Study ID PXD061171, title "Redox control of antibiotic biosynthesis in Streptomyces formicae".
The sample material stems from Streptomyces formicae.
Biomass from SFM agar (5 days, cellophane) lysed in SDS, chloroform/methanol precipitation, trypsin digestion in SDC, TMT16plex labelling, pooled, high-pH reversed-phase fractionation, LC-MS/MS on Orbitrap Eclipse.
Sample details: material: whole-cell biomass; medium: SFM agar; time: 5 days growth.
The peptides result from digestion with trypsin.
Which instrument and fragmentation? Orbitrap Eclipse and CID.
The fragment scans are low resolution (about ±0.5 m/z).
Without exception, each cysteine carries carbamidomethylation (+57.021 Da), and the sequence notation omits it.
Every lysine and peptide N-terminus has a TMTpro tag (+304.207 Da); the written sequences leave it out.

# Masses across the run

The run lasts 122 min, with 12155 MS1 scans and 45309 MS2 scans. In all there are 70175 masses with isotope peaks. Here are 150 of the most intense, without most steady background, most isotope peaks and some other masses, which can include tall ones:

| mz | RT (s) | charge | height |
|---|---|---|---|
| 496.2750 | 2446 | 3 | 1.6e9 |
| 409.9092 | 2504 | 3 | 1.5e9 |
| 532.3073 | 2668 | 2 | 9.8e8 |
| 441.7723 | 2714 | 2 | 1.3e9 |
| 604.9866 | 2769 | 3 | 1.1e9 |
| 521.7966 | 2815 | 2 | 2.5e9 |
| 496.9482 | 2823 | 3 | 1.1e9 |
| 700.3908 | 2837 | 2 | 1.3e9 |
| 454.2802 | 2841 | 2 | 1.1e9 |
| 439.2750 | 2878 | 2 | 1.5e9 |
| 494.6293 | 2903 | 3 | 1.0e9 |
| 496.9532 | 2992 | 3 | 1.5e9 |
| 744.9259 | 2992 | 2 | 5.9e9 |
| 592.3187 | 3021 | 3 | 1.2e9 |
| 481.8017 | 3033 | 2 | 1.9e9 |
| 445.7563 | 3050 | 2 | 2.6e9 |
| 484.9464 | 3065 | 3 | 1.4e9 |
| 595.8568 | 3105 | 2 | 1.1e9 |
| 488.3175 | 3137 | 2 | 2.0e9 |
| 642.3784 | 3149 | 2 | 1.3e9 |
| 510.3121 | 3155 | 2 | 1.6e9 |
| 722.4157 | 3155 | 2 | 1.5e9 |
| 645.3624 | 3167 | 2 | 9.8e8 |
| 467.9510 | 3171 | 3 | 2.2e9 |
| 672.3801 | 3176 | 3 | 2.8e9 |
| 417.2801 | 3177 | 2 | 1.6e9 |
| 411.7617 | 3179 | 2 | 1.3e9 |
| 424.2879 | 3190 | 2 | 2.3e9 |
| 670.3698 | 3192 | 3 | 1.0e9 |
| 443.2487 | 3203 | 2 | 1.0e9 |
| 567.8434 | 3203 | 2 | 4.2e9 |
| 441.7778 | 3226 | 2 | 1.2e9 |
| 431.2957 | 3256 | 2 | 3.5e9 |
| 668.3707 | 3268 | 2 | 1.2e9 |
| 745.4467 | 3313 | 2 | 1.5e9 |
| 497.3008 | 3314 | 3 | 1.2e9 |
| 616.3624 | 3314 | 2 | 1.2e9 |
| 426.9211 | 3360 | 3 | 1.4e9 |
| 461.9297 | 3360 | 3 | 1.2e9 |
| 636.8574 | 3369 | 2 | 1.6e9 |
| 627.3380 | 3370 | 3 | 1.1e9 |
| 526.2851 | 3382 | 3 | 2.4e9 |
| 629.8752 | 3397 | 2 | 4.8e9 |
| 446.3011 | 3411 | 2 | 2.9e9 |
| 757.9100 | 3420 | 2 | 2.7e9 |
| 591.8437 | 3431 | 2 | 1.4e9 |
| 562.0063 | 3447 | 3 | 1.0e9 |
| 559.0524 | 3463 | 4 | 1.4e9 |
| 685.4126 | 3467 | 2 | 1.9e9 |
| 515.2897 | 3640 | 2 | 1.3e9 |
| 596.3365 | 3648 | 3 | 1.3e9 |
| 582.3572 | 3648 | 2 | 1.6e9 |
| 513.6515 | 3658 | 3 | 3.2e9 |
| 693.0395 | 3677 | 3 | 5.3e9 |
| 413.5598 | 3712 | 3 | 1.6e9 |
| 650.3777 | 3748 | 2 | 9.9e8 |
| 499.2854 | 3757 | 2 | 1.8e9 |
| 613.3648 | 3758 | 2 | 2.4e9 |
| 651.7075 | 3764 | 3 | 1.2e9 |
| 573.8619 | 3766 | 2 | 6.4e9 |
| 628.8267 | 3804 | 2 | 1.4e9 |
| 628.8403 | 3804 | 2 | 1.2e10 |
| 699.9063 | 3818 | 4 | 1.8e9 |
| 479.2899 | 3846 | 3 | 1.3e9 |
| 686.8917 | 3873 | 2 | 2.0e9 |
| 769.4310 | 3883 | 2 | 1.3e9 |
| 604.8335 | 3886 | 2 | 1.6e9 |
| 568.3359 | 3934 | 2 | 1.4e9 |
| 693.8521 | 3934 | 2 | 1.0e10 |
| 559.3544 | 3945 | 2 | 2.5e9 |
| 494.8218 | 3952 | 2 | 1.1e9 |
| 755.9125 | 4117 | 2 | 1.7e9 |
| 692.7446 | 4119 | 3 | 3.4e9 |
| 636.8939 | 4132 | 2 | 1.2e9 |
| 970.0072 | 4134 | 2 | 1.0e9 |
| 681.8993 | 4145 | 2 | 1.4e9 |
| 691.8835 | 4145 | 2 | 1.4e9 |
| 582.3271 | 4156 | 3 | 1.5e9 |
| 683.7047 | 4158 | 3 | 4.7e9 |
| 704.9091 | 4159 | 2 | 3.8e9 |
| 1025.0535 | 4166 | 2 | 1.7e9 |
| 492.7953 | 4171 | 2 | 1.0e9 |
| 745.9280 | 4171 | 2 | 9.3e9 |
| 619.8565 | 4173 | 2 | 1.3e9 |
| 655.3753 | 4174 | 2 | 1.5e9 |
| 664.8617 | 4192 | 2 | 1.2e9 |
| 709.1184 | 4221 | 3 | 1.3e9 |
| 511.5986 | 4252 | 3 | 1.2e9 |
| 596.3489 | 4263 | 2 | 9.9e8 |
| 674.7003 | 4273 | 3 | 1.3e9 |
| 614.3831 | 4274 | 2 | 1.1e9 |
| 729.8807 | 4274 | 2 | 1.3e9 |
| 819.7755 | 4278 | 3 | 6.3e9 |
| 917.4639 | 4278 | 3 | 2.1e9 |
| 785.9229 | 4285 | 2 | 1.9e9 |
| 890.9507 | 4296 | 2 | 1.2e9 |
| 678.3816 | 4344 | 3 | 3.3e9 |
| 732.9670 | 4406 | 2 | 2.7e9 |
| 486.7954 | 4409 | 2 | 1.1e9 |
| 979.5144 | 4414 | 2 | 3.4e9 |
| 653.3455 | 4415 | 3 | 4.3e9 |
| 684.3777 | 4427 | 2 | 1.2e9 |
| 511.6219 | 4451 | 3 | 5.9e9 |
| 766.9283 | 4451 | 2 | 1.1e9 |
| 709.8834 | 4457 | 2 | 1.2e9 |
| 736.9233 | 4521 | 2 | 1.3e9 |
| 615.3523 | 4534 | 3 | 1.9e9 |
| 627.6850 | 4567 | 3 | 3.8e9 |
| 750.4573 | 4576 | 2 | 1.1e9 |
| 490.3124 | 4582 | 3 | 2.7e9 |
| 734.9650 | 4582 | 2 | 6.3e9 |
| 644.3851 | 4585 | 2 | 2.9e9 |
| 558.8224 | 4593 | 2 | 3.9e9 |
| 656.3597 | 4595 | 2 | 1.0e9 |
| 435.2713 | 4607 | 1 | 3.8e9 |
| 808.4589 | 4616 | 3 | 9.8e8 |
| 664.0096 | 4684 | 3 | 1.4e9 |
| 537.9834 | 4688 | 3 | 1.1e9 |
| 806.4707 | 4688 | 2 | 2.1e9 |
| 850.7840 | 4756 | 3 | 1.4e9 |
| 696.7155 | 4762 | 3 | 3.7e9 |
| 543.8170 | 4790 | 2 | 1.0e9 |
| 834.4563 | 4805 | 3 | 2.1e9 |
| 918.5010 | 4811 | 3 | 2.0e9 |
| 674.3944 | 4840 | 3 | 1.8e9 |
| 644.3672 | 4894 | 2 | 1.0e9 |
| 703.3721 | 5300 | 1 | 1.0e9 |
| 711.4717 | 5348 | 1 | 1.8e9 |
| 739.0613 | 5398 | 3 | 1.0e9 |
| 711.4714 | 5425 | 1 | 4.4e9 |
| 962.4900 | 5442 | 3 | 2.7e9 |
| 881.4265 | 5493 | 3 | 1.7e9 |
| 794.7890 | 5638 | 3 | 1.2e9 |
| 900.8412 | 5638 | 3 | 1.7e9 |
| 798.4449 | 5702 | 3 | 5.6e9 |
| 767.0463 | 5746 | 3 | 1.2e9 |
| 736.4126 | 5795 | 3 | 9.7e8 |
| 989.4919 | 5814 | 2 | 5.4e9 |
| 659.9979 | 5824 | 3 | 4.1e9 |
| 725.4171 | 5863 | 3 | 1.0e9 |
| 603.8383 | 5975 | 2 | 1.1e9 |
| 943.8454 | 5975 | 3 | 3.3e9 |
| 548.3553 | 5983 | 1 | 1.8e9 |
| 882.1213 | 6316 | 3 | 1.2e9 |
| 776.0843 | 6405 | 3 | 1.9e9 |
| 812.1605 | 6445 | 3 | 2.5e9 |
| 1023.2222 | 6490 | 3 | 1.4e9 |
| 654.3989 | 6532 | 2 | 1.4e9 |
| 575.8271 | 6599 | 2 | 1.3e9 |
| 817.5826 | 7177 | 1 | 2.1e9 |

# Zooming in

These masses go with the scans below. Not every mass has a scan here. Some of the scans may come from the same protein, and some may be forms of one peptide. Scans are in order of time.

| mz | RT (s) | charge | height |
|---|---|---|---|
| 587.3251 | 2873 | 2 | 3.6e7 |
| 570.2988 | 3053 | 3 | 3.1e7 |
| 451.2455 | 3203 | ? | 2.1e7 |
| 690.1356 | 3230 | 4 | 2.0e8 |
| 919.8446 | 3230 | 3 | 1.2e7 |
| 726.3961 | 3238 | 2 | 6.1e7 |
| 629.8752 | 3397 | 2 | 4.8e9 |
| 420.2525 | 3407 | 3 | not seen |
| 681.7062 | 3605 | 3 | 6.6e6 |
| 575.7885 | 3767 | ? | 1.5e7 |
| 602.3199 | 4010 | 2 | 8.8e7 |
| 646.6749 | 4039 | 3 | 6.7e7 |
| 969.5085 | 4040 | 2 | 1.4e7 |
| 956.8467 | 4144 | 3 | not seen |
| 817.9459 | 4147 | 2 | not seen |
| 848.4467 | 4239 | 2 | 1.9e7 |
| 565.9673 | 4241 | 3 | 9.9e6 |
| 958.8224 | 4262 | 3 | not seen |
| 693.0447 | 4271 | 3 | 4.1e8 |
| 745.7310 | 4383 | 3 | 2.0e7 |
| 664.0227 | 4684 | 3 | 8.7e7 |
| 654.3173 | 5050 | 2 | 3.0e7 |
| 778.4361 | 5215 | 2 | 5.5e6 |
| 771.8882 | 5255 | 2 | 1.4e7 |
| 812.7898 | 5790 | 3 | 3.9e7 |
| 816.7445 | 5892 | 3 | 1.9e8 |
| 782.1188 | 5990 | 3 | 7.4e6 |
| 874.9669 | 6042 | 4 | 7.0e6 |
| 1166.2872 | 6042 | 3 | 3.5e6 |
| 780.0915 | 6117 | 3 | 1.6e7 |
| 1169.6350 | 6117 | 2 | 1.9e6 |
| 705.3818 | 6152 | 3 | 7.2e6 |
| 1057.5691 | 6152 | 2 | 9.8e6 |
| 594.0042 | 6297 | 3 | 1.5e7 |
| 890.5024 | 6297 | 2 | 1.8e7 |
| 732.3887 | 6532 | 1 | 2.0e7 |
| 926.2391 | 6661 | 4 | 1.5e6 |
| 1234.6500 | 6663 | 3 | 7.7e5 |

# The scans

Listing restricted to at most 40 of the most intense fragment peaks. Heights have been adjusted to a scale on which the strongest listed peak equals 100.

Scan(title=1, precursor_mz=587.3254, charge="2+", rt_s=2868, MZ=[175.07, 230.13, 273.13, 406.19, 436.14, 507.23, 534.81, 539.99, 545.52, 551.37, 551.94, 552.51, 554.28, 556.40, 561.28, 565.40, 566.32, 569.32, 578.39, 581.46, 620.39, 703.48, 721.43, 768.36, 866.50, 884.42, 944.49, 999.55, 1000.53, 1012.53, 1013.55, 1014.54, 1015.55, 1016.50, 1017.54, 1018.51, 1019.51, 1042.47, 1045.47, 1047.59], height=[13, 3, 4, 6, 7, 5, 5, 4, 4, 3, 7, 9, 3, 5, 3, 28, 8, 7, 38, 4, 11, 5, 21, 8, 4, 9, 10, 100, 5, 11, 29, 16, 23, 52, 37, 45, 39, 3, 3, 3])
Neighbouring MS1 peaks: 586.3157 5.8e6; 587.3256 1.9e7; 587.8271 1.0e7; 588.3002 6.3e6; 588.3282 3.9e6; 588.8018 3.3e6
Shortlist:
1. TTLTYDR	99%
Assignments: b6 at 999.55 | p-H2O++ at 578.39 | b4 at 721.43 | y1 at 175.07 | b3 at 620.39 | b5 at 884.42 | y6 at 768.36 | y3-NH3 at 436.14 | b1 at 406.19 | b6 iso1 at 1000.53 | b4-H2O at 703.48 | b2 at 507.23 | y2-NH3 at 273.13 | b5-H2O at 866.50 | y4 at 554.28

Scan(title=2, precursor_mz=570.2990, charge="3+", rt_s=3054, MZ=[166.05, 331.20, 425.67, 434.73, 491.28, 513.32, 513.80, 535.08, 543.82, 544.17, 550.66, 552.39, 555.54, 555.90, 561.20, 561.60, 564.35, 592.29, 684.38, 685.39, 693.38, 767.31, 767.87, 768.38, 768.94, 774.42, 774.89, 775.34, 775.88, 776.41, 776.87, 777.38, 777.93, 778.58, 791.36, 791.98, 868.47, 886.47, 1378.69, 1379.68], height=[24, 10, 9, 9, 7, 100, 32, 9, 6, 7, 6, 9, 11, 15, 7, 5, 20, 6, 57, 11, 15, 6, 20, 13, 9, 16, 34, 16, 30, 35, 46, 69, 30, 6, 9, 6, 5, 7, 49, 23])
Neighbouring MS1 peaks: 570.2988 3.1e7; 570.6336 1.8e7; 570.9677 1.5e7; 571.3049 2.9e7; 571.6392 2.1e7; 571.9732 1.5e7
Shortlist:
1. YTDTTLTYDRR	80%
2. anything else	20%
Assignments: y8++ at 513.32 | b3 at 684.38 | b9 at 1378.69 | y2++ at 166.05 | b9 iso1 at 1379.68 | b10++ at 767.87 | p-H2O+++ at 564.35 | y5-NH3 at 693.38 | b3 iso1 at 685.39 | y2 at 331.20 | b5-H2O++ at 434.73 | b5 at 886.47 | b6-H2O++ at 491.28 | b7++ at 550.66 | b4-H2O at 767.31 | y4-NH3 at 592.29 | b5-H2O at 868.47

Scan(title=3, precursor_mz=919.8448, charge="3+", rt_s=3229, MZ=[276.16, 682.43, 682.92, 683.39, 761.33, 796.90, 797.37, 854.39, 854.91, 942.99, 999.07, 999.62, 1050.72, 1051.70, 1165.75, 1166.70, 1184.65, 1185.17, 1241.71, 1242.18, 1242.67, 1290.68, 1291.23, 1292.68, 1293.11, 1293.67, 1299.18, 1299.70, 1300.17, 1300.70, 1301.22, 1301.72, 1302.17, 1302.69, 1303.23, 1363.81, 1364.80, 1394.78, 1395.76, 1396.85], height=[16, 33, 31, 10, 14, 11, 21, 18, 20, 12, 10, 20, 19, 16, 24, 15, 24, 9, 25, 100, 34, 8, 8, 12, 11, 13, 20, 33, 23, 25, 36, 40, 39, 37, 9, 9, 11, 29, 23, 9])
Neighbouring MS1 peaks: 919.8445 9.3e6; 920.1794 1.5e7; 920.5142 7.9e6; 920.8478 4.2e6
Shortlist:
1. KVVDDNDGKLPTGDDTR	99%
Assignments: b15++ at 1242.18 | y10++ at 682.43 | b7 at 1394.78 | b14++ at 1184.65 | b5 at 1165.75 | b7 iso1 at 1395.76 | y12++ at 797.37 | y13++ at 854.91 | b4 at 1050.72 | y2 at 276.16 | b5 iso1 at 1166.70 | y7 at 761.33 | b16++ at 1292.68 | b9++ at 942.99 | b10++ at 999.07 | y10 at 1363.81

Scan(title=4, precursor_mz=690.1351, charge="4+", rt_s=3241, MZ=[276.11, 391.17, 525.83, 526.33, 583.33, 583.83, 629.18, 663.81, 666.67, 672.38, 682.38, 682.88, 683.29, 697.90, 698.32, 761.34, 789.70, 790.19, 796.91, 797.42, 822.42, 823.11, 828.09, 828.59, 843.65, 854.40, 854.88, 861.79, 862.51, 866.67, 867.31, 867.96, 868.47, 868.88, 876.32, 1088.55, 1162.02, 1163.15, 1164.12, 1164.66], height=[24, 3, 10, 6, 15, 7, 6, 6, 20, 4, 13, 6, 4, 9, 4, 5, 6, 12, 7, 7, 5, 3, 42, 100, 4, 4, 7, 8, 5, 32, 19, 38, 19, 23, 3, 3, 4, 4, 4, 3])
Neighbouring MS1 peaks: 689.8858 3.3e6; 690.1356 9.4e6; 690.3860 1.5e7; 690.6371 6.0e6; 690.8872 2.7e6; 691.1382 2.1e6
Same neutral mass as scan 3, in a different charge state and at about the same time. Shared peaks include that scan's y2, y7, y10++ and y12++.
Shortlist:
1. KVVDDNDGKLPTGDDTR	99%
Assignments: b15+++ at 828.59 | y2 at 276.11 | b10+++ at 666.67 | b5++ at 583.33 | y10++ at 682.38 | b14+++ at 790.19 | b4++ or y12-H2O+++ at 525.83 | b7++ at 697.90 | b16+++ at 861.79 | y12++ at 796.91 | y7 at 761.34 | y13++ at 854.40 | y3 at 391.17

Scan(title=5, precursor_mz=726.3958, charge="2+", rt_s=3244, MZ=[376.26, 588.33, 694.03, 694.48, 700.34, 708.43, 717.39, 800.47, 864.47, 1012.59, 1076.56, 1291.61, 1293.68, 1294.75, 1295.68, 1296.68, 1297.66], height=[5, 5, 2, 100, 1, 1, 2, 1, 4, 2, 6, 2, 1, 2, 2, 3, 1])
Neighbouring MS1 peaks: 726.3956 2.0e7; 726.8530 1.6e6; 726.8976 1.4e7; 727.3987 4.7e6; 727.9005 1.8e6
Shortlist:
1. APDM[+15.9949]TSLIQR	90%
Assignments: y9 at 1076.56 | b1 at 376.26 | b3 at 588.33 | y7 at 864.47

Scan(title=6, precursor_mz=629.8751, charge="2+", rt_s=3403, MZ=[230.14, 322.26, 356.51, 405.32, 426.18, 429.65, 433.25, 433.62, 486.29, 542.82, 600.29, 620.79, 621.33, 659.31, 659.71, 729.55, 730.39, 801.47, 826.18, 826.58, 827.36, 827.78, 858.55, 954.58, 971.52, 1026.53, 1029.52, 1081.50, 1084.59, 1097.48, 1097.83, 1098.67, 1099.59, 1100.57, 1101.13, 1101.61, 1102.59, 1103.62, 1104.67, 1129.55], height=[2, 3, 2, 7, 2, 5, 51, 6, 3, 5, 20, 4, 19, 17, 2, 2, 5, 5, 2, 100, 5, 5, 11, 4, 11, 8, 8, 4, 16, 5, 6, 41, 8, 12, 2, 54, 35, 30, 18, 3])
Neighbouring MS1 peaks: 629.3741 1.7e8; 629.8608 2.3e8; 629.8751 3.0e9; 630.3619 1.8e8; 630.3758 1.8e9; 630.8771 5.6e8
Shortlist:
1. QPEAAGLIR	99%
Assignments: y8 at 826.58 | b1 at 433.25 | y6 at 600.29 | b3 at 659.31 | b8 at 1084.59 | b7 at 971.52 | b6 at 858.55 | a1 at 405.32 | b5 at 801.47 | b4 at 730.39 | p-H2O++ at 620.79 | b7-NH3 at 954.58 | y7 at 729.55

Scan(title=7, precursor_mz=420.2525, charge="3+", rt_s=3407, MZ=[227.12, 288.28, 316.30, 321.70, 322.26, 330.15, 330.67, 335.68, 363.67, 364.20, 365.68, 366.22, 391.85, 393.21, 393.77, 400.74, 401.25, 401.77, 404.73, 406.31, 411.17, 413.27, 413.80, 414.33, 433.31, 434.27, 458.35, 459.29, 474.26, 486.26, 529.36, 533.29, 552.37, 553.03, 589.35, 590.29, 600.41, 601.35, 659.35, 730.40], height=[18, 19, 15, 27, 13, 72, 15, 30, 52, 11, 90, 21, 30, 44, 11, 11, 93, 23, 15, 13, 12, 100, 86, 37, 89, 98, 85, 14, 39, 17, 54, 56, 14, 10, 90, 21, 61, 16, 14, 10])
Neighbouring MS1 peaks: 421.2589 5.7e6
Same neutral mass as scan 6, at another charge and at about the same time. Shared peaks include that scan's b1, b3, b4 and y6.
Shortlist:
1. QPEAAGLIR	99%
Assignments: y3 or b5++ at 401.25 | b4++ or y7++ at 365.68 | b1 at 433.31 | y8++ at 413.80 | y4 at 458.35 | y6 at 600.41 | y5 at 529.36 | y2 at 288.28 | b7++ at 486.26 | y6 iso1 at 601.35 | b3 at 659.35 | y4 iso1 at 459.29 | b4 at 730.40

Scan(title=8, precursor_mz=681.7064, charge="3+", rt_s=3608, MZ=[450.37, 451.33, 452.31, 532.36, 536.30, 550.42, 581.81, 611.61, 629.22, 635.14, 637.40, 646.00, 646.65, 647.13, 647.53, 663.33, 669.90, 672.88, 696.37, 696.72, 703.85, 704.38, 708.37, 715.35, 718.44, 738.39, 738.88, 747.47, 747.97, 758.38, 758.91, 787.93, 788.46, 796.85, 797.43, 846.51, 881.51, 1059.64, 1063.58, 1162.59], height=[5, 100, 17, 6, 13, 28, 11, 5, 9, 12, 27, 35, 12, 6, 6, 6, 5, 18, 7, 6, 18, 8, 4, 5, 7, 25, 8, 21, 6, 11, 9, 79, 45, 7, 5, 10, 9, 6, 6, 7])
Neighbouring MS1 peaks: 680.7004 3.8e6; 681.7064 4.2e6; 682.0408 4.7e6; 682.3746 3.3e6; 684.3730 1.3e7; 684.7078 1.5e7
Shortlist:
1. ATGLAQGCVDESVK	99%
Assignments: y1 at 451.33 | b13-H2O++ at 787.93 | y2 at 550.42 | y3 at 637.40 | b12-H2O++ at 738.39 | b12++ at 747.47 | b11++ at 703.85 | b9++ at 581.81 | b6 at 846.51 | y5 at 881.51 | b9 at 1162.59 | b13++ at 796.85 | b5 at 718.44 | b8 at 1063.58 | y9++ at 663.33

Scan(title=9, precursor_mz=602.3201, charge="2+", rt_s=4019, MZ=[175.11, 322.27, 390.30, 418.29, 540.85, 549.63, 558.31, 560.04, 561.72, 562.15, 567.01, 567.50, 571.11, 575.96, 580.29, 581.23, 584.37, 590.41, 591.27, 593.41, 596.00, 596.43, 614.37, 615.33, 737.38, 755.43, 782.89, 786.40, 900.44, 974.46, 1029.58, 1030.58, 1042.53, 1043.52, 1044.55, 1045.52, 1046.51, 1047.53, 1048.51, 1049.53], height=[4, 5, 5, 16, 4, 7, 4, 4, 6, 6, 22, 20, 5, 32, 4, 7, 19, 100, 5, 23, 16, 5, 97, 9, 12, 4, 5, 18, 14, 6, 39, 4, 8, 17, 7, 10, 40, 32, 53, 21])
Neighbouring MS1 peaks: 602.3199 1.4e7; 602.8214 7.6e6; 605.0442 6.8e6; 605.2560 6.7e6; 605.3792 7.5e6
Shortlist:
1. IGDFYER	99%
Assignments: b3 at 590.41 | y4 at 614.37 | b6 at 1029.58 | p-H2O++ at 593.41 | y6 at 786.40 | b1 at 418.29 | b5 at 900.44 | b4 at 737.38 | y4 iso1 at 615.33 | y4-H2O at 596.43 | a1 at 390.30 | b3 iso1 at 591.27 | y1 at 175.11 | b6 iso1 at 1030.58

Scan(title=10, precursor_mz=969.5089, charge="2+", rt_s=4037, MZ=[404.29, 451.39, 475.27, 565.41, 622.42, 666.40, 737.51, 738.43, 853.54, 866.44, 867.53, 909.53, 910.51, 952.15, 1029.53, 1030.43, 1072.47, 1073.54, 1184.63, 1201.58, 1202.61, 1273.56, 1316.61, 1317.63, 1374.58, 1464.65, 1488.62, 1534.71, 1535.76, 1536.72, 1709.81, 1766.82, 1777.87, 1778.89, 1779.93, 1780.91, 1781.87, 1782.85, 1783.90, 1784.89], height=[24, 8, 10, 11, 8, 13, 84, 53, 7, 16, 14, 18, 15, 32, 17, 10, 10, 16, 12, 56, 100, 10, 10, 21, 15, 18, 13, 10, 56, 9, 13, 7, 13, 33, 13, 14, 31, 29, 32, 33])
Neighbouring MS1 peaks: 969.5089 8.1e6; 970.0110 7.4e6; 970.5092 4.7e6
Shortlist:
1. VAFDEYGDATNK	99%
Assignments: y4 or b4 at 737.51 | y8 at 1201.58 | b1 at 404.29 | y6 at 909.53 | b6 at 1029.53 | b5 at 866.44 | y3 at 666.40 | y8-NH3 at 1184.63 | y2 at 565.41 | y11 at 1534.71 | b6 iso1 at 1030.43 | y9 at 1316.61 | b2 at 475.27 | y7 at 1072.47 | y1 at 451.39 | b3 at 622.42

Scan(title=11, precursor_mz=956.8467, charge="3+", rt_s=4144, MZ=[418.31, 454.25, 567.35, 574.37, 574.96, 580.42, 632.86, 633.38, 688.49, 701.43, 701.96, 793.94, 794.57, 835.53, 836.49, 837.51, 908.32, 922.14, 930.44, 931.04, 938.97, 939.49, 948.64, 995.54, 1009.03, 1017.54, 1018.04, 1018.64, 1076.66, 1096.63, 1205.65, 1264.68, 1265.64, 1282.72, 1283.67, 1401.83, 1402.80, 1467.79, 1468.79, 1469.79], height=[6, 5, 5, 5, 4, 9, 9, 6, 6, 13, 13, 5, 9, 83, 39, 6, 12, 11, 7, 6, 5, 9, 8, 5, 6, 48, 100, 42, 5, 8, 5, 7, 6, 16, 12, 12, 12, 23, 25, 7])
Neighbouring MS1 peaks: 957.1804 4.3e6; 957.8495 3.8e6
Shortlist:
1. QGVGDYATSVGQPVEQLPSAKE	90%
Assignments: y5 at 835.53 | b17++ at 1017.54 | y5 iso1 at 836.49 | b12 iso1 at 1468.79 | b12 at 1467.79 | b10 at 1282.72 | y10++ at 701.43 | b10 iso1 at 1283.67 | y10 at 1401.83 | y10 iso1 at 1402.80 | y2 at 580.42 | y6 at 948.64 | b8 at 1096.63 | b10-H2O at 1264.68 | y3-H2O at 633.38 | y5++ at 418.31 | y8 at 1205.65 | y12++ at 793.94 | y7 at 1076.66 | b7 at 995.54

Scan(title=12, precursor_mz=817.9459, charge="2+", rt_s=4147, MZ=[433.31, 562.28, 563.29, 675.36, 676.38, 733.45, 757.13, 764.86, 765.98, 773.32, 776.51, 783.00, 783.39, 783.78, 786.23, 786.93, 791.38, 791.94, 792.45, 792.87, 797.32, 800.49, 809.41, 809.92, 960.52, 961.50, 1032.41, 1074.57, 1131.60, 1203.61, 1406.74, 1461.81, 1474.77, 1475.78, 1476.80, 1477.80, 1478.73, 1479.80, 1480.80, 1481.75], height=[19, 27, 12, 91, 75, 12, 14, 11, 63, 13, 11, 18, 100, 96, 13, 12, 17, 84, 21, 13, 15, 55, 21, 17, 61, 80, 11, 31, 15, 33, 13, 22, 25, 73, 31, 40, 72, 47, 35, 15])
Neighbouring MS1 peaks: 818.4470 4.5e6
Shortlist:
1. QELGIDAVCAVR	90%
Assignments: y6 or b3 at 675.36 | y9 at 960.52 | b2 at 562.28 | b1 at 433.31 | p-NH3++ at 809.92 | y7-NH3 at 773.32 | b2 iso1 at 563.29

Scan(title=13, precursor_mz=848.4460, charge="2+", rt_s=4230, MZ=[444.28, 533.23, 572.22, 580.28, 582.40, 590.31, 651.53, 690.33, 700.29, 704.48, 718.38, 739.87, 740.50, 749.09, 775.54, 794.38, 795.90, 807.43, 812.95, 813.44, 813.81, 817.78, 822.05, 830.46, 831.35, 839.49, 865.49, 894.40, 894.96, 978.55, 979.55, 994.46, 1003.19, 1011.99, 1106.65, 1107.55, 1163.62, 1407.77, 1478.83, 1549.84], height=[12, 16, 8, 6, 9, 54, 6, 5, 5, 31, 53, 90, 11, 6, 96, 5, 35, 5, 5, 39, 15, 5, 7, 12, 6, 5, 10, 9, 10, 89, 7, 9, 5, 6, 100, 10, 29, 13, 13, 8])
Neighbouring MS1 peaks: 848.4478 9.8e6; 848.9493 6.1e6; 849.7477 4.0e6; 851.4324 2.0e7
Shortlist:
1. TATTDAIQGPFAAQ	99%
Assignments: b8 at 1106.65 | b7 at 978.55 | y6 at 590.31 | y7 at 718.38 | b9 at 1163.62 | y5 at 533.23 | b12 at 1478.83 | b11 at 1407.77 | b6 at 865.49 | b8 iso1 at 1107.55 | y6-H2O at 572.22 | b13 at 1549.84 | b7 iso1 at 979.55 | a4 at 651.53 | y7-H2O at 700.29 | b5 at 794.38 | p-H2O++ at 839.49

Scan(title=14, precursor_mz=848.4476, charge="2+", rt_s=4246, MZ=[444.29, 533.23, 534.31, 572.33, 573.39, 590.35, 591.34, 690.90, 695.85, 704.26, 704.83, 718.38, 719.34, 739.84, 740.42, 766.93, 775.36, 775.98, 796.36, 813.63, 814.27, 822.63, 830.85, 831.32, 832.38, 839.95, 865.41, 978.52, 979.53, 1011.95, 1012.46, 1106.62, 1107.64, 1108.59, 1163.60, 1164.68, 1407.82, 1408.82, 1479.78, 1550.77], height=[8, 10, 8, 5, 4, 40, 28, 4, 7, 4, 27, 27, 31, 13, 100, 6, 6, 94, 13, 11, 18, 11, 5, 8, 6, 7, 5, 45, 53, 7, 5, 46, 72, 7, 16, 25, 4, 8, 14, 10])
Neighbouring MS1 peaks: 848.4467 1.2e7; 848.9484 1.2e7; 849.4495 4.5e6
Same precursor as scan 13 and at about the same time. Recurring here: that scan's b6, b7, b8, b9, b11, y5, y6 and y7.
Shortlist:
1. TATTDAIQGPFAAQ	90%
Assignments: b8 at 1106.62 | b7 at 978.52 | y6 at 590.35 | y7 at 718.38 | b9 at 1163.60 | y5 at 533.23 | y8 at 831.32 | y6-H2O at 572.33 | b6 at 865.41 | b11 at 1407.82

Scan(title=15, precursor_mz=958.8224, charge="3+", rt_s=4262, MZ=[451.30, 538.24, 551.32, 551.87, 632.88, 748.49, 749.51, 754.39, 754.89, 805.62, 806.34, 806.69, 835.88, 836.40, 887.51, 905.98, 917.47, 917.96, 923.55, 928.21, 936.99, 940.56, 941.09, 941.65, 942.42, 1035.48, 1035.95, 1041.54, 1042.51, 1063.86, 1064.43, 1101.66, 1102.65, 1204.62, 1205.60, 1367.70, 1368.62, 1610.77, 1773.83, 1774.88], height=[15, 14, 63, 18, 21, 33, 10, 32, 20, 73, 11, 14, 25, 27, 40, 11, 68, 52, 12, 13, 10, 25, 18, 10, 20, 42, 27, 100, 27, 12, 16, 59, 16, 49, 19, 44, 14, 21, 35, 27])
Shortlist:
1. NSDADLVYYGGEYPQAGPLSK with a sodium ion in place of a proton (+21.982 Da) (unlocalised)	90%
Assignments: b7 at 1041.54 | y5 at 805.62 | y14++ at 917.47 | y8++ at 551.32 | y8 at 1101.66 | b8 at 1204.62 | b9 at 1367.70 | b16++ at 1035.48 | b13++ at 887.51 | b13 at 1773.83 | y4 at 748.49 | y12++ at 754.39 | y13++ at 836.40 | b13 iso1 at 1774.88 | b7 iso1 at 1042.51 | b12 at 1610.77 | y9++ at 632.88 | b6 at 942.42 | b8 iso1 at 1205.60 | b17++ at 1064.43 | y8 iso1 at 1102.65 | y1 at 451.30 | b9 iso1 at 1368.62 | y2 at 538.24 | b12++ at 806.34 | y4 iso1 at 749.51

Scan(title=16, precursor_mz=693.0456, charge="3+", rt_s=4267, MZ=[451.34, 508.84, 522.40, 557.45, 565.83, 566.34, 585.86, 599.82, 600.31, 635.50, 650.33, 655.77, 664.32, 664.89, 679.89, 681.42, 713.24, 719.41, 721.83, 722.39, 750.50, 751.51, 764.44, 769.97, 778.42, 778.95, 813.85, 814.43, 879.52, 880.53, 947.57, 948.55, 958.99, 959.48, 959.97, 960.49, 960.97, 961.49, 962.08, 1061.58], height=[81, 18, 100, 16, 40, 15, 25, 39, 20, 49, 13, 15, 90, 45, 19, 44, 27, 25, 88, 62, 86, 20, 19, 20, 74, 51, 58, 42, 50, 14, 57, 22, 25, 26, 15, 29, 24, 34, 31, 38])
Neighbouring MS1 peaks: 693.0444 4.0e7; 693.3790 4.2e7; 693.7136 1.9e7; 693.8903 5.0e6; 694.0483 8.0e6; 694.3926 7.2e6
Shortlist:
1. WVEIDNHEDLAK	99%
Assignments: y2 at 522.40 | b8++ at 664.32 | b9++ at 721.83 | y4 at 750.50 | y1 at 451.34 | b10++ at 778.42 | b11++ at 813.85 | b5 at 947.57 | y5 at 879.52 | y3 at 635.50 | y7++ at 565.83 | b7++ at 599.82 | b6 at 1061.58 | b3 at 719.41 | b5 iso1 at 948.55 | y4 iso1 at 751.51 | y9++ at 679.89 | y6++ at 508.84 | y5 iso1 at 880.53

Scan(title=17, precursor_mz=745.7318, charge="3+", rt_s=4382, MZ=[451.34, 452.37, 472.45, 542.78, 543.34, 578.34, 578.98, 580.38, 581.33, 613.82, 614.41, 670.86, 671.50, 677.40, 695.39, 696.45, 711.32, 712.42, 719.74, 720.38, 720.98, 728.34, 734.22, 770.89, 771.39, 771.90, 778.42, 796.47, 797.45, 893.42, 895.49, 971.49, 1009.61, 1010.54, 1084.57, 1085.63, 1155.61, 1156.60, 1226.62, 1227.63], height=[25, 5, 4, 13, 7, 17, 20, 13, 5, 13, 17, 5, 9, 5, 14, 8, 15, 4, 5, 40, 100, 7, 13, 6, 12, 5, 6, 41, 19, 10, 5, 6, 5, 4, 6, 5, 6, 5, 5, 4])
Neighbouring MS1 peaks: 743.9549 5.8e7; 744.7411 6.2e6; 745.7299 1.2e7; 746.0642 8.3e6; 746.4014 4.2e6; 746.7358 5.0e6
Shortlist:
1. GADYPYLAANVTDEK	99%
Assignments: y4 at 796.47 | b11++ at 720.38 | y1 at 451.34 | y4 iso1 at 797.45 | b8++ at 578.34 | b4 at 711.32 | y3 at 695.39 | b7++ at 542.78 | b9++ at 613.82 | y2 at 580.38 | b12++ at 771.39 | y3 iso1 at 696.45 | y4-H2O at 778.42 | b8 at 1155.61 | b6 at 971.49 | b7 at 1084.57 | y6 at 1009.61 | y1 iso1 at 452.37 | y5 at 895.49 | y3-H2O at 677.40 | b10++ at 670.86 | b8 iso1 at 1156.60 | b9 at 1226.62 | b7 iso1 at 1085.63 | y2 iso1 at 581.33 | y6 iso1 at 1010.54 | b9 iso1 at 1227.63 | b4 iso1 at 712.42

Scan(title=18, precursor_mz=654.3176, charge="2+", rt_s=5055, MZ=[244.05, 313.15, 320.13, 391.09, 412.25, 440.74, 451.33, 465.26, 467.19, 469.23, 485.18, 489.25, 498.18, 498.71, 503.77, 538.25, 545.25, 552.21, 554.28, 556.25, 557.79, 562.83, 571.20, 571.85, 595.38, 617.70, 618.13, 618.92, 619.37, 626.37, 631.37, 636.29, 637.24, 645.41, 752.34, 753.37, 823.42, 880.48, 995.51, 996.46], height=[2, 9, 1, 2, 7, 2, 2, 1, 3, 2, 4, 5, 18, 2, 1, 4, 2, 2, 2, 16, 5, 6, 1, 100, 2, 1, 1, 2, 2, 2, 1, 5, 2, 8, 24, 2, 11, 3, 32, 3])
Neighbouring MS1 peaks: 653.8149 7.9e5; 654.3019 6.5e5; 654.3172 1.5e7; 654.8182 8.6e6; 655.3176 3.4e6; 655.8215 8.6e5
Shortlist:
1. CSTVAGDFF	99%
Assignments: b7 at 995.51 | b4 at 752.34 | y5 at 556.25 | b5 at 823.42 | y2 at 313.15 | p-H2O++ at 645.41 | b3-NH3 at 636.29 | y5-H2O at 538.25 | y4 at 485.18 | y4-H2O at 467.19 | b6 at 880.48 | b7 iso1 at 996.46 | b4 iso1 at 753.37

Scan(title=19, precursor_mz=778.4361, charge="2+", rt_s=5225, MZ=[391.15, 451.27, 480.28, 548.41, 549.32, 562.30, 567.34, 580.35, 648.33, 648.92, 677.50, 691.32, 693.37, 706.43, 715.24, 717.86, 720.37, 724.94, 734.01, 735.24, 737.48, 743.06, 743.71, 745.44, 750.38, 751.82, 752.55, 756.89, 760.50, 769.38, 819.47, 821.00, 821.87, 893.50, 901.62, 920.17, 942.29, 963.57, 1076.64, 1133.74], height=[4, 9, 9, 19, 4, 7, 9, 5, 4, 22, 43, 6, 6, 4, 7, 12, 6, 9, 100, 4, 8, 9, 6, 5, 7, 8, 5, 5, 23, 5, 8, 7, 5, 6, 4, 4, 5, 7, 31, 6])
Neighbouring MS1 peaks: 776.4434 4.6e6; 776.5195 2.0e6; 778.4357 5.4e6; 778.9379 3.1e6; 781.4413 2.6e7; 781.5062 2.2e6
Shortlist:
1. GVTGSLGSIGYGLA	90%
Assignments: b9 at 1076.64 | y5 at 480.28 | b6 at 819.47 | y8 at 737.48 | b8 at 963.57 | b3 at 562.30 | b10 at 1133.74 | b5 at 706.43

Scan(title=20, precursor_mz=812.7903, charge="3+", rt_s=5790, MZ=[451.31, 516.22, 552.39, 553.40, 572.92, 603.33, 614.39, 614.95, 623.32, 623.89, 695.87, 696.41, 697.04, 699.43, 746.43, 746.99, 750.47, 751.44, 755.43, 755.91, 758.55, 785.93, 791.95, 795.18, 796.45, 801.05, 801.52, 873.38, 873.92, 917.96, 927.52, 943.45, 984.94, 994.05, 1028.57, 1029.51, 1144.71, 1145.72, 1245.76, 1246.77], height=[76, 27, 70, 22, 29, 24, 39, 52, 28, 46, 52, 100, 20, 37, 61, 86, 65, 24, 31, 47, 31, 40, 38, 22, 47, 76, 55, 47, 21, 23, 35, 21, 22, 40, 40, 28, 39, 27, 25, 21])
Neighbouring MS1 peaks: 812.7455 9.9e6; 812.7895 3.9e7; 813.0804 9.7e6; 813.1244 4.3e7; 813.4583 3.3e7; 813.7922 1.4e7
Shortlist:
1. ILQVSEGLTYTLDM[+15.9949]TK	99%
Assignments: y1 at 451.31 | y2 at 552.39 | b11-H2O++ at 746.43 | b10-H2O++ at 695.87 | y11++ at 796.45 | b11++ at 755.91 | y6 at 1028.57 | b8 at 1144.71 | b9-H2O++ at 614.39 | y3 at 699.43 | y5 at 927.52 | b4 at 758.55 | b8++ at 572.92 | y6 iso1 at 1029.51 | b9++ at 623.32 | b8 iso1 at 1145.72 | b9 at 1245.76 | y2 iso1 at 553.40 | b14++ at 943.45 | b9 iso1 at 1246.77

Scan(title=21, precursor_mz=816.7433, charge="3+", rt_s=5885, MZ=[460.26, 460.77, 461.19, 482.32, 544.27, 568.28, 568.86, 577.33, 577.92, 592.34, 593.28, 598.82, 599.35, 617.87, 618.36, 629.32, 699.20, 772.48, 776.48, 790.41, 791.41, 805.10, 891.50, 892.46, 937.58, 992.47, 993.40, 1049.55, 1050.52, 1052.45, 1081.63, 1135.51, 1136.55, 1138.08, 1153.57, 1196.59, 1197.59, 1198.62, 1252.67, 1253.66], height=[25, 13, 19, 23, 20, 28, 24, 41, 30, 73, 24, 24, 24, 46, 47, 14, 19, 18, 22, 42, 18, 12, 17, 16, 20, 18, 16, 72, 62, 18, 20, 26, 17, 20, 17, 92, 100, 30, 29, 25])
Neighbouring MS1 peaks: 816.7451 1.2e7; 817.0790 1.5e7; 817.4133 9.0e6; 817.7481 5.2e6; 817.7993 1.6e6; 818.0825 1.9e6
Shortlist:
1. TGEPTFDTVFGTDFFGHLR	99%
Assignments: y10 at 1196.59 | b3 at 592.34 | y9 at 1049.55 | b9-H2O++ at 617.87 | b5 at 790.41 | b8++ at 577.33 | b9 at 1252.67 | b8-H2O at 1135.51 | b9 iso1 at 1253.66 | b3 iso1 at 593.28 | y10++ at 598.82 | y4 at 482.32 | y6 at 776.48 | b6 at 937.58 | y12++ at 699.20 | b5-H2O at 772.48 | y8 at 992.47 | b5 iso1 at 791.41 | b7 at 1052.45 | y7 at 891.50 | b8 at 1153.57 | b8-H2O iso1 at 1136.55 | y5 at 629.32

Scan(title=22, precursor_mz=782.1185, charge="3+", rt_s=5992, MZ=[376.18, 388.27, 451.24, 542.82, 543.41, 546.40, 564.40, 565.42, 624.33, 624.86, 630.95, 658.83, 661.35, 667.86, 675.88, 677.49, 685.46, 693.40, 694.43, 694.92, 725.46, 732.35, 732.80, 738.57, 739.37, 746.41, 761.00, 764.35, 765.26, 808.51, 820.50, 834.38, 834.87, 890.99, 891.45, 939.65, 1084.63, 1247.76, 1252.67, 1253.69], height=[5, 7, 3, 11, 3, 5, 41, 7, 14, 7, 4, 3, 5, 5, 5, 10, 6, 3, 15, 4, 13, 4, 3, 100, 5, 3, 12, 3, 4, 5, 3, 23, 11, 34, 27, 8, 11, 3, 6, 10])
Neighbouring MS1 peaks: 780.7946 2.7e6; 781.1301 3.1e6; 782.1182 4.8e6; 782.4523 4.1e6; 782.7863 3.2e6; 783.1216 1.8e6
Shortlist:
1. APLVGGDGIYSADFIKL	90%
Assignments: y2 at 564.40 | b15++ at 890.99 | b14++ at 834.38 | b12-H2O++ at 694.43 | b10++ at 624.33 | b5-NH3 at 725.46 | b13++ at 761.00 | b9 at 1084.63 | b9++ at 542.82 | y3 at 677.49 | y5 at 939.65 | y2 iso1 at 565.42 | b4 at 685.46 | b1 at 376.18 | y2-H2O at 546.40 | b11++ at 667.86 | y8++ at 630.95 | b10 at 1247.76 | b11-H2O++ at 658.83

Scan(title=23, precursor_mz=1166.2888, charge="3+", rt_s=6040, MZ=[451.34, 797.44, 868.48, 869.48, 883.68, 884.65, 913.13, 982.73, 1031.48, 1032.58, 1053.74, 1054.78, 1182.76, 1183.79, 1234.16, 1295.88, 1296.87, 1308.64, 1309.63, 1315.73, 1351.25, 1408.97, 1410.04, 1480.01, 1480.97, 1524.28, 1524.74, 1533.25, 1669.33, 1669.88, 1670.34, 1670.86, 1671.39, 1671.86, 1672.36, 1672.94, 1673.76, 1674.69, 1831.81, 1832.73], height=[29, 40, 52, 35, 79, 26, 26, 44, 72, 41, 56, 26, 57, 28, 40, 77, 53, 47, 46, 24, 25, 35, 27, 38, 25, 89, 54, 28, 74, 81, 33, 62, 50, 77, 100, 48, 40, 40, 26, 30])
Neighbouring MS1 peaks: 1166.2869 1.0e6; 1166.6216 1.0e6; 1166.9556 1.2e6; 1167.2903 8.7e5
Shortlist:
1. EAYEAYGGYSYDSAWAIIEAVKK	99%
Assignments: y2 at 883.68 | y6 at 1295.88 | b6 at 1031.48 | y5 at 1182.76 | y4 at 1053.74 | y6 iso1 at 1296.87 | b5 at 868.48 | b9 at 1308.64 | b9 iso1 at 1309.63 | y3 at 982.73 | b6 iso1 at 1032.58 | y17++ at 1234.16 | b4 at 797.44 | y8 at 1480.01 | y7 at 1408.97 | b5 iso1 at 869.48 | b14 iso1 at 1832.73 | y1 at 451.34 | y5 iso1 at 1183.79 | y7 iso1 at 1410.04 | b14 at 1831.81 | y4 iso1 at 1054.78 | y2 iso1 at 884.65 | y8 iso1 at 1480.97

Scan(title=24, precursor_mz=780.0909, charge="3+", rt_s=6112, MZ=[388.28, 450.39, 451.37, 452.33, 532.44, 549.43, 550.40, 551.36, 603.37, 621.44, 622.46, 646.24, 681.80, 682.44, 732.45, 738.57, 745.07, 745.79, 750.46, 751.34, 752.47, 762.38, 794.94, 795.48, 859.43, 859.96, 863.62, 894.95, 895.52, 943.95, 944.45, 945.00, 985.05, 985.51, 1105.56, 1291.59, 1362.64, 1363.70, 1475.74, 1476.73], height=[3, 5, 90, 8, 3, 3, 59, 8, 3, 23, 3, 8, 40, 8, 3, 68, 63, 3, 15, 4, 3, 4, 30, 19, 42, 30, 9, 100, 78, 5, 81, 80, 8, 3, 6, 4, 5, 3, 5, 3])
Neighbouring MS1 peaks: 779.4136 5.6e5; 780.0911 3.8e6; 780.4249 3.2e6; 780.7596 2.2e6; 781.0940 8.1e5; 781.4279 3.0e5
Shortlist:
1. GGYSYDSAWAIIEAVK	99%
Assignments: b14++ at 894.95 | y1 at 451.37 | b15++ at 944.45 | b11++ at 738.57 | y11-H2O++ at 745.07 | y2 at 550.40 | b13++ at 859.43 | b10++ at 681.80 | b12++ at 794.94 | y3 at 621.44 | y4 at 750.46 | y5 at 863.62 | y2 iso1 at 551.36 | b9++ at 646.24 | y1 iso1 at 452.33 | b8 at 1105.56 | b11 at 1475.74 | b10 at 1362.64 | y4 iso1 at 751.34 | b9 at 1291.59 | b11 iso1 at 1476.73 | y3 iso1 at 622.46 | y3-H2O at 603.37 | y2-H2O at 532.44 | y4-H2O at 732.45 | b10 iso1 at 1363.70

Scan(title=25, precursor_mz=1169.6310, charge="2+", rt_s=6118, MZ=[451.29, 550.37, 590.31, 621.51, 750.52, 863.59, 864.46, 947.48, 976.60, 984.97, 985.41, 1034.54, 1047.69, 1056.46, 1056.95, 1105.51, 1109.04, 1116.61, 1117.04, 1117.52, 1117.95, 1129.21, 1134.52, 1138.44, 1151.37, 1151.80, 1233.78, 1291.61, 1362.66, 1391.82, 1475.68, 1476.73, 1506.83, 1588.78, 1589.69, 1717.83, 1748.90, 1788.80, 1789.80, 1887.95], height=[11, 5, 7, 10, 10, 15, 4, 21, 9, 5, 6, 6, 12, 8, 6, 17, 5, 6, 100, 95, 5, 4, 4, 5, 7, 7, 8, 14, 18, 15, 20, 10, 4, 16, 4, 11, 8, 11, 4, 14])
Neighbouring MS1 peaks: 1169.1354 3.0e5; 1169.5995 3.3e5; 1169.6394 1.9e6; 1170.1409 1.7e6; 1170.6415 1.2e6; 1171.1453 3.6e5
Same neutral mass as scan 24, in a different charge state and at about the same time. Shared peaks include that scan's b9, b10, b11, y1, y2, y3, y4 and y5.
Shortlist:
1. GGYSYDSAWAIIEAVK	99%
Assignments: b6 at 947.48 | b11 at 1475.68 | b10 at 1362.66 | b8 at 1105.51 | b12 at 1588.78 | y5 at 863.59 | y10 at 1391.82 | b15 at 1887.95 | b9 at 1291.61 | y7 at 1047.69 | y1 at 451.29 | b13 at 1717.83 | b14 at 1788.80 | y4 at 750.52 | y3 at 621.51 | b11 iso1 at 1476.73 | y6 at 976.60 | y8 at 1233.78 | b7 at 1034.54 | y2 at 550.37 | b14 iso1 at 1789.80 | y11 at 1506.83 | y5 iso1 at 864.46 | b12 iso1 at 1589.69

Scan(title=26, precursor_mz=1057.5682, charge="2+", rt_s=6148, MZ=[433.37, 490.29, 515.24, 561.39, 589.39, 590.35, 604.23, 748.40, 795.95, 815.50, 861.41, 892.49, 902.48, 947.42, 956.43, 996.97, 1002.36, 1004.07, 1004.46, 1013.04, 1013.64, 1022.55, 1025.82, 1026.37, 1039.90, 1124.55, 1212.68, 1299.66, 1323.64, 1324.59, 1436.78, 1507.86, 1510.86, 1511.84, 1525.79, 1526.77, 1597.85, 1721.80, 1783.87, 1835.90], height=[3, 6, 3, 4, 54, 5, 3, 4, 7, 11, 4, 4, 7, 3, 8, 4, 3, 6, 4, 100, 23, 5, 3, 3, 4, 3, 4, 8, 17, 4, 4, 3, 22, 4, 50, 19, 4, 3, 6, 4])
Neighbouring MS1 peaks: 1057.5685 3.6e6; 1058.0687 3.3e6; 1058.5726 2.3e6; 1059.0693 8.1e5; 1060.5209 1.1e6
Shortlist:
1. GAGVPESPLGDLISDAQLA	99%
Assignments: b4 at 589.39 | y15 at 1525.79 | b13 at 1510.86 | y15 iso1 at 1526.77 | b6 at 815.50 | y13 at 1299.66 | b7 at 902.48 | b16 at 1783.87 | b3 at 490.29 | b4 iso1 at 590.35 | a4 at 561.39 | y12 at 1212.68 | b14 at 1597.85 | b13 iso1 at 1511.84 | y6 at 604.23 | b2 at 433.37 | y15-H2O at 1507.86

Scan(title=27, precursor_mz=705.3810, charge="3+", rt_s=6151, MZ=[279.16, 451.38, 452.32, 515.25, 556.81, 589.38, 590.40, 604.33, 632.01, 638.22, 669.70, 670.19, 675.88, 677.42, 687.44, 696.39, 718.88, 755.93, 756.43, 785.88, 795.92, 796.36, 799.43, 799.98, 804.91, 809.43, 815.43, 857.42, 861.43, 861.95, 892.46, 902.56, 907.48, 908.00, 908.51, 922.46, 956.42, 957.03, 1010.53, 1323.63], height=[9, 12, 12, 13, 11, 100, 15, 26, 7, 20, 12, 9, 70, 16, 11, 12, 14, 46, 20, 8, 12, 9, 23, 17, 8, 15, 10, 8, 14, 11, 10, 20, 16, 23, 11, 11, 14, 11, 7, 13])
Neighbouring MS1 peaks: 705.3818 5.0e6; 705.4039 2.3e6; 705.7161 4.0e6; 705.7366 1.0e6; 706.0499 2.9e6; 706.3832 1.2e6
Same neutral mass as scan 26, in a different charge state and at about the same time. Shared peaks include that scan's b4, b6, b7 and y6.
Shortlist:
1. GAGVPESPLGDLISDAQLA	60%
2. anything else	40%
Assignments: b4 at 589.38 | b13++ at 755.93 | y6 at 604.33 | b14++ at 799.43 | b7 at 902.56 | b4 iso1 at 590.40 | b17++ at 956.42 | b9++ at 556.81 | b16++ at 892.46 | b6 at 815.43 | b15++ at 857.42

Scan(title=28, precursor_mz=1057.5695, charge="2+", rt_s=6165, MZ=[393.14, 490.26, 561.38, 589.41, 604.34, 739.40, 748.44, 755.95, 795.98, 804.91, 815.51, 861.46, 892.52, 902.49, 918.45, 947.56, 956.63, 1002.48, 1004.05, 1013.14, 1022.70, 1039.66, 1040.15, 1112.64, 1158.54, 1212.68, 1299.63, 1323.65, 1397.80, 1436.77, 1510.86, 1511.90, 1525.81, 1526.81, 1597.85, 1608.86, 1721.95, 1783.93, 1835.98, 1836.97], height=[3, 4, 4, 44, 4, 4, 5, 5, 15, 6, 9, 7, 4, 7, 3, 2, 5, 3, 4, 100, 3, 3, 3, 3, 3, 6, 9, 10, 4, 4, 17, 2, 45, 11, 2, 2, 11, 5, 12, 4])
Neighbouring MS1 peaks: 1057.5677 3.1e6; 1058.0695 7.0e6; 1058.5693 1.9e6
Same precursor as scan 26 and at about the same time. Shared peaks include scan 26's b7, b13, b14, b16, y6, y12, y13 and y15.
Shortlist:
1. GAGVPESPLGDLISDAQLA	99%
Assignments: y15 at 1525.81 | b4 at 589.41 | b13 at 1510.86 | y15 iso1 at 1526.81 | y13 at 1299.63 | b6 at 815.51 | b7 at 902.49 | y12 at 1212.68 | b16 at 1783.93 | a4 at 561.38 | b3 at 490.26 | b12 at 1397.80 | y6 at 604.34 | b9 at 1112.64 | y10 at 1002.48 | b14 at 1597.85 | b13 iso1 at 1511.90

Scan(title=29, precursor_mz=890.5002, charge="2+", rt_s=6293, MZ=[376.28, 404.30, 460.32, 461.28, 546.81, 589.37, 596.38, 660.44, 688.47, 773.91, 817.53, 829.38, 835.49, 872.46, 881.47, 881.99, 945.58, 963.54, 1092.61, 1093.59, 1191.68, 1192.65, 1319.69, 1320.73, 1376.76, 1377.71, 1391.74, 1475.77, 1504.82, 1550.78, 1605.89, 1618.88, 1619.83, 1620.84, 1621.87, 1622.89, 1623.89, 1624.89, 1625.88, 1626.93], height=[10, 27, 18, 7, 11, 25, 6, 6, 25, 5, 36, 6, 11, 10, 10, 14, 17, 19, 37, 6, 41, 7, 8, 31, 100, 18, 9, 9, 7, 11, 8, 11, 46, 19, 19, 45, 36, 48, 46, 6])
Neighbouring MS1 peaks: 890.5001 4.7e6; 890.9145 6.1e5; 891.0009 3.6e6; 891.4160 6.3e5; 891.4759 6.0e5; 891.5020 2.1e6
Shortlist:
1. VGQVEQFVEALTR	99%
Assignments: y12 at 1376.76 | y10 at 1191.68 | y9 at 1092.61 | b5 at 817.53 | b9 at 1320.73 | b1 at 404.30 | y5 or b3 at 589.37 | b4 or y6 at 688.47 | y8 at 963.54 | y12 iso1 at 1377.71 | y4 at 460.32 | b6 at 945.58 | y7 at 835.49 | y9++ at 546.81 | a1 at 376.28 | p-H2O++ at 881.47 | b10 at 1391.74 | y11 at 1319.69 | b12 at 1605.89 | y10 iso1 at 1192.65 | b11 at 1504.82 | y9 iso1 at 1093.59 | y10++ at 596.38

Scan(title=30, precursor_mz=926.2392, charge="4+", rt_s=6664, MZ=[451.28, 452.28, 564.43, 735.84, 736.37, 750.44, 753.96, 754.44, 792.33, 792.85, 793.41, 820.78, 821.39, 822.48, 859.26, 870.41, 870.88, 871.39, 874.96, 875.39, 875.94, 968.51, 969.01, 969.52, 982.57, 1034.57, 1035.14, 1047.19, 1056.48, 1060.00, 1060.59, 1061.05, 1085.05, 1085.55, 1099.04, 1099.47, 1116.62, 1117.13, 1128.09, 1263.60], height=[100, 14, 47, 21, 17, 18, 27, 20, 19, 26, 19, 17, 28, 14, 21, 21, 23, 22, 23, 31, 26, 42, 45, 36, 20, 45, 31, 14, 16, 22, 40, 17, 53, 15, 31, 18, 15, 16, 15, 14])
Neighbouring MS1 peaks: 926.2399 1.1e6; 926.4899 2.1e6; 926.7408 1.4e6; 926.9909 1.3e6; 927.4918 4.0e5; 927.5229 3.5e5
Shortlist:
1. LM[+15.9949]DPATATGEYIGVTLIEGEAADELADALK	90%
Assignments: y1 at 451.28 | y2 at 564.43 | b16-H2O++ at 968.51 | b18++ at 1099.04 | y5 at 821.39 | y12++ at 753.96 | y14++ at 874.96 | y18++ at 1060.00 | y4 at 750.44 | y19++ at 1116.62 | y1 iso1 at 452.28 | y5 iso1 at 822.48

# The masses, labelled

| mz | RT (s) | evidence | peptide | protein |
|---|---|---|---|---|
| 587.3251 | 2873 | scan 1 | TTLTYDR | 5'-nucleotidase (A0A291QAT5) |
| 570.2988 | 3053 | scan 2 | YTDTTLTYDRR (uncertain) | 5'-nucleotidase (A0A291QAT5), if the peptide is right |
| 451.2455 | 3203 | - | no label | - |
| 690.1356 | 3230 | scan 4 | KVVDDNDGKLPTGDDTR | Branched-chain amino acid ABC transporter, amino acid-binding protein (A0A291Q5U5) |
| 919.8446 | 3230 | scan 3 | KVVDDNDGKLPTGDDTR | Branched-chain amino acid ABC transporter, amino acid-binding protein (A0A291Q5U5) |
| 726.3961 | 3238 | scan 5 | APDM[+15.9949]TSLIQR | 5'-nucleotidase (A0A291QAT5) |
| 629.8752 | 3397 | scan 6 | QPEAAGLIR | atpE |
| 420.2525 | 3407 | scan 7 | QPEAAGLIR | atpE |
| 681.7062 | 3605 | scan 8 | ATGLAQGCVDESVK | Acyl-CoA dehydrogenase family protein (A0ABY3WRL6) |
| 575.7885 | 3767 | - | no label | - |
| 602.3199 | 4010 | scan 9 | IGDFYER | Acyl-CoA dehydrogenase family protein (A0ABY3WRL6) |
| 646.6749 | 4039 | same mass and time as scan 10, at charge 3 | VAFDEYGDATNK | Branched-chain amino acid ABC transporter, amino acid-binding protein (A0A291Q5U5) |
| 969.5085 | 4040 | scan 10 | VAFDEYGDATNK | Branched-chain amino acid ABC transporter, amino acid-binding protein (A0A291Q5U5) |
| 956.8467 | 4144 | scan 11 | QGVGDYATSVGQPVEQLPSAKE | Branched-chain amino acid ABC transporter, amino acid-binding protein (A0A291Q5U5) |
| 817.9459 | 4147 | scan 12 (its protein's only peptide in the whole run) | QELGIDAVCAVR | Methionine ABC transporter ATP-binding protein (A0A291Q6F2) (rests on one peptide) |
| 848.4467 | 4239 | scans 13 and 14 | TATTDAIQGPFAAQ | Branched-chain amino acid ABC transporter, amino acid-binding protein (A0A291Q5U5) |
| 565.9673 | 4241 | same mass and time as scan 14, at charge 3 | TATTDAIQGPFAAQ | Branched-chain amino acid ABC transporter, amino acid-binding protein (A0A291Q5U5) |
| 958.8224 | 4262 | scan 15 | NSDADLVYYGGEYPQAGPLSK with a sodium ion in place of a proton (+21.982 Da); the site is not settled | Branched-chain amino acid ABC transporter, amino acid-binding protein (A0A291Q5U5) |
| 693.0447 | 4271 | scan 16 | WVEIDNHEDLAK | Putative nucleotide sugar-1-phosphate transferase (A0A291QL22) |
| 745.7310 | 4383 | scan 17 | GADYPYLAANVTDEK | 5'-nucleotidase (A0A291QAT5) |
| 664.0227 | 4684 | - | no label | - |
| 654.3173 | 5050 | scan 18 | CSTVAGDFF | O-methyltransferase, family 2 (A0A291QJB7) |
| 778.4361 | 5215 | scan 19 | GVTGSLGSIGYGLA | atpE |
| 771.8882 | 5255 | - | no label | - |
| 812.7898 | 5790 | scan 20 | ILQVSEGLTYTLDM[+15.9949]TK | 5'-nucleotidase (A0A291QAT5) |
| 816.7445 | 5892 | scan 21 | TGEPTFDTVFGTDFFGHLR | O-methyltransferase, family 2 (A0A291QJB7) |
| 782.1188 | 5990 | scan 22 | APLVGGDGIYSADFIKL | Branched-chain amino acid ABC transporter, amino acid-binding protein (A0A291Q5U5) |
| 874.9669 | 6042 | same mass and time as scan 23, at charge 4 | EAYEAYGGYSYDSAWAIIEAVKK | Branched-chain amino acid ABC transporter, amino acid-binding protein (A0A291Q5U5) |
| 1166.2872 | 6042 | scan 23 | EAYEAYGGYSYDSAWAIIEAVKK | Branched-chain amino acid ABC transporter, amino acid-binding protein (A0A291Q5U5) |
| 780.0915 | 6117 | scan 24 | GGYSYDSAWAIIEAVK | Branched-chain amino acid ABC transporter, amino acid-binding protein (A0A291Q5U5) |
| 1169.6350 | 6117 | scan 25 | GGYSYDSAWAIIEAVK | Branched-chain amino acid ABC transporter, amino acid-binding protein (A0A291Q5U5) |
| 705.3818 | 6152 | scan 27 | GAGVPESPLGDLISDAQLA (uncertain) | 5'-nucleotidase (A0A291QAT5), if the peptide is right |
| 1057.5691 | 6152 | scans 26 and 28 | GAGVPESPLGDLISDAQLA | 5'-nucleotidase (A0A291QAT5) |
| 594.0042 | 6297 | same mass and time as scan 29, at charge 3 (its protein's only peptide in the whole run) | VGQVEQFVEALTR | Putative two-component system response regulator (A0A291Q8G9) (rests on one peptide) |
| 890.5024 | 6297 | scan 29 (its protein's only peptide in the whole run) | VGQVEQFVEALTR | Putative two-component system response regulator (A0A291Q8G9) (rests on one peptide) |
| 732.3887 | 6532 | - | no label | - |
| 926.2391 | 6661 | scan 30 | LM[+15.9949]DPATATGEYIGVTLIEGEAADELADALK | Putative nucleotide sugar-1-phosphate transferase (A0A291QL22) |
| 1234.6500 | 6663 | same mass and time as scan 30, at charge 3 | LM[+15.9949]DPATATGEYIGVTLIEGEAADELADALK | Putative nucleotide sugar-1-phosphate transferase (A0A291QL22) |

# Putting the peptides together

- Scans 1, 5, 17, 20, 26 and 28: 5 peptides of 5'-nucleotidase (KY5_3801c, A0A291QAT5). These scans cover residues 193-207, 354-360, 384-393, 417-435 and 514-529 of its 613 residues. Scans 2 and 27 may belong here too.
- Scans 3, 4, 10, 11, 13, 14, 15, 22, 23, 24 and 25: 8 peptides of Branched-chain amino acid ABC transporter, amino acid-binding protein (KY5_1964, A0A291Q5U5). These scans cover residues 166-179, 240-260, 269-285, 289-310, 322-360 and 379-390 of its 418 residues.
- Scans 6, 7 and 19: 2 peptides of ATP synthase subunit c (atpE, A0A291QG89). These scans cover residues 15-28 and 50-58 of its 84 residues.
- Scans 8 and 9: 2 peptides of Acyl-CoA dehydrogenase family protein (J4032_30890, A0ABY3WRL6). These scans cover residues 30-36 and 257-270 of its 388 residues.
- Scans 16 and 30: 2 peptides of Putative nucleotide sugar-1-phosphate transferase (KY5_7127, A0A291QL22). These scans cover residues 167-196 and 231-242 of its 250 residues.
- Scans 18 and 21: 2 peptides of O-methyltransferase, family 2 (KY5_6801, A0A291QJB7). These scans cover residues 122-140 and 224-232 of its 344 residues.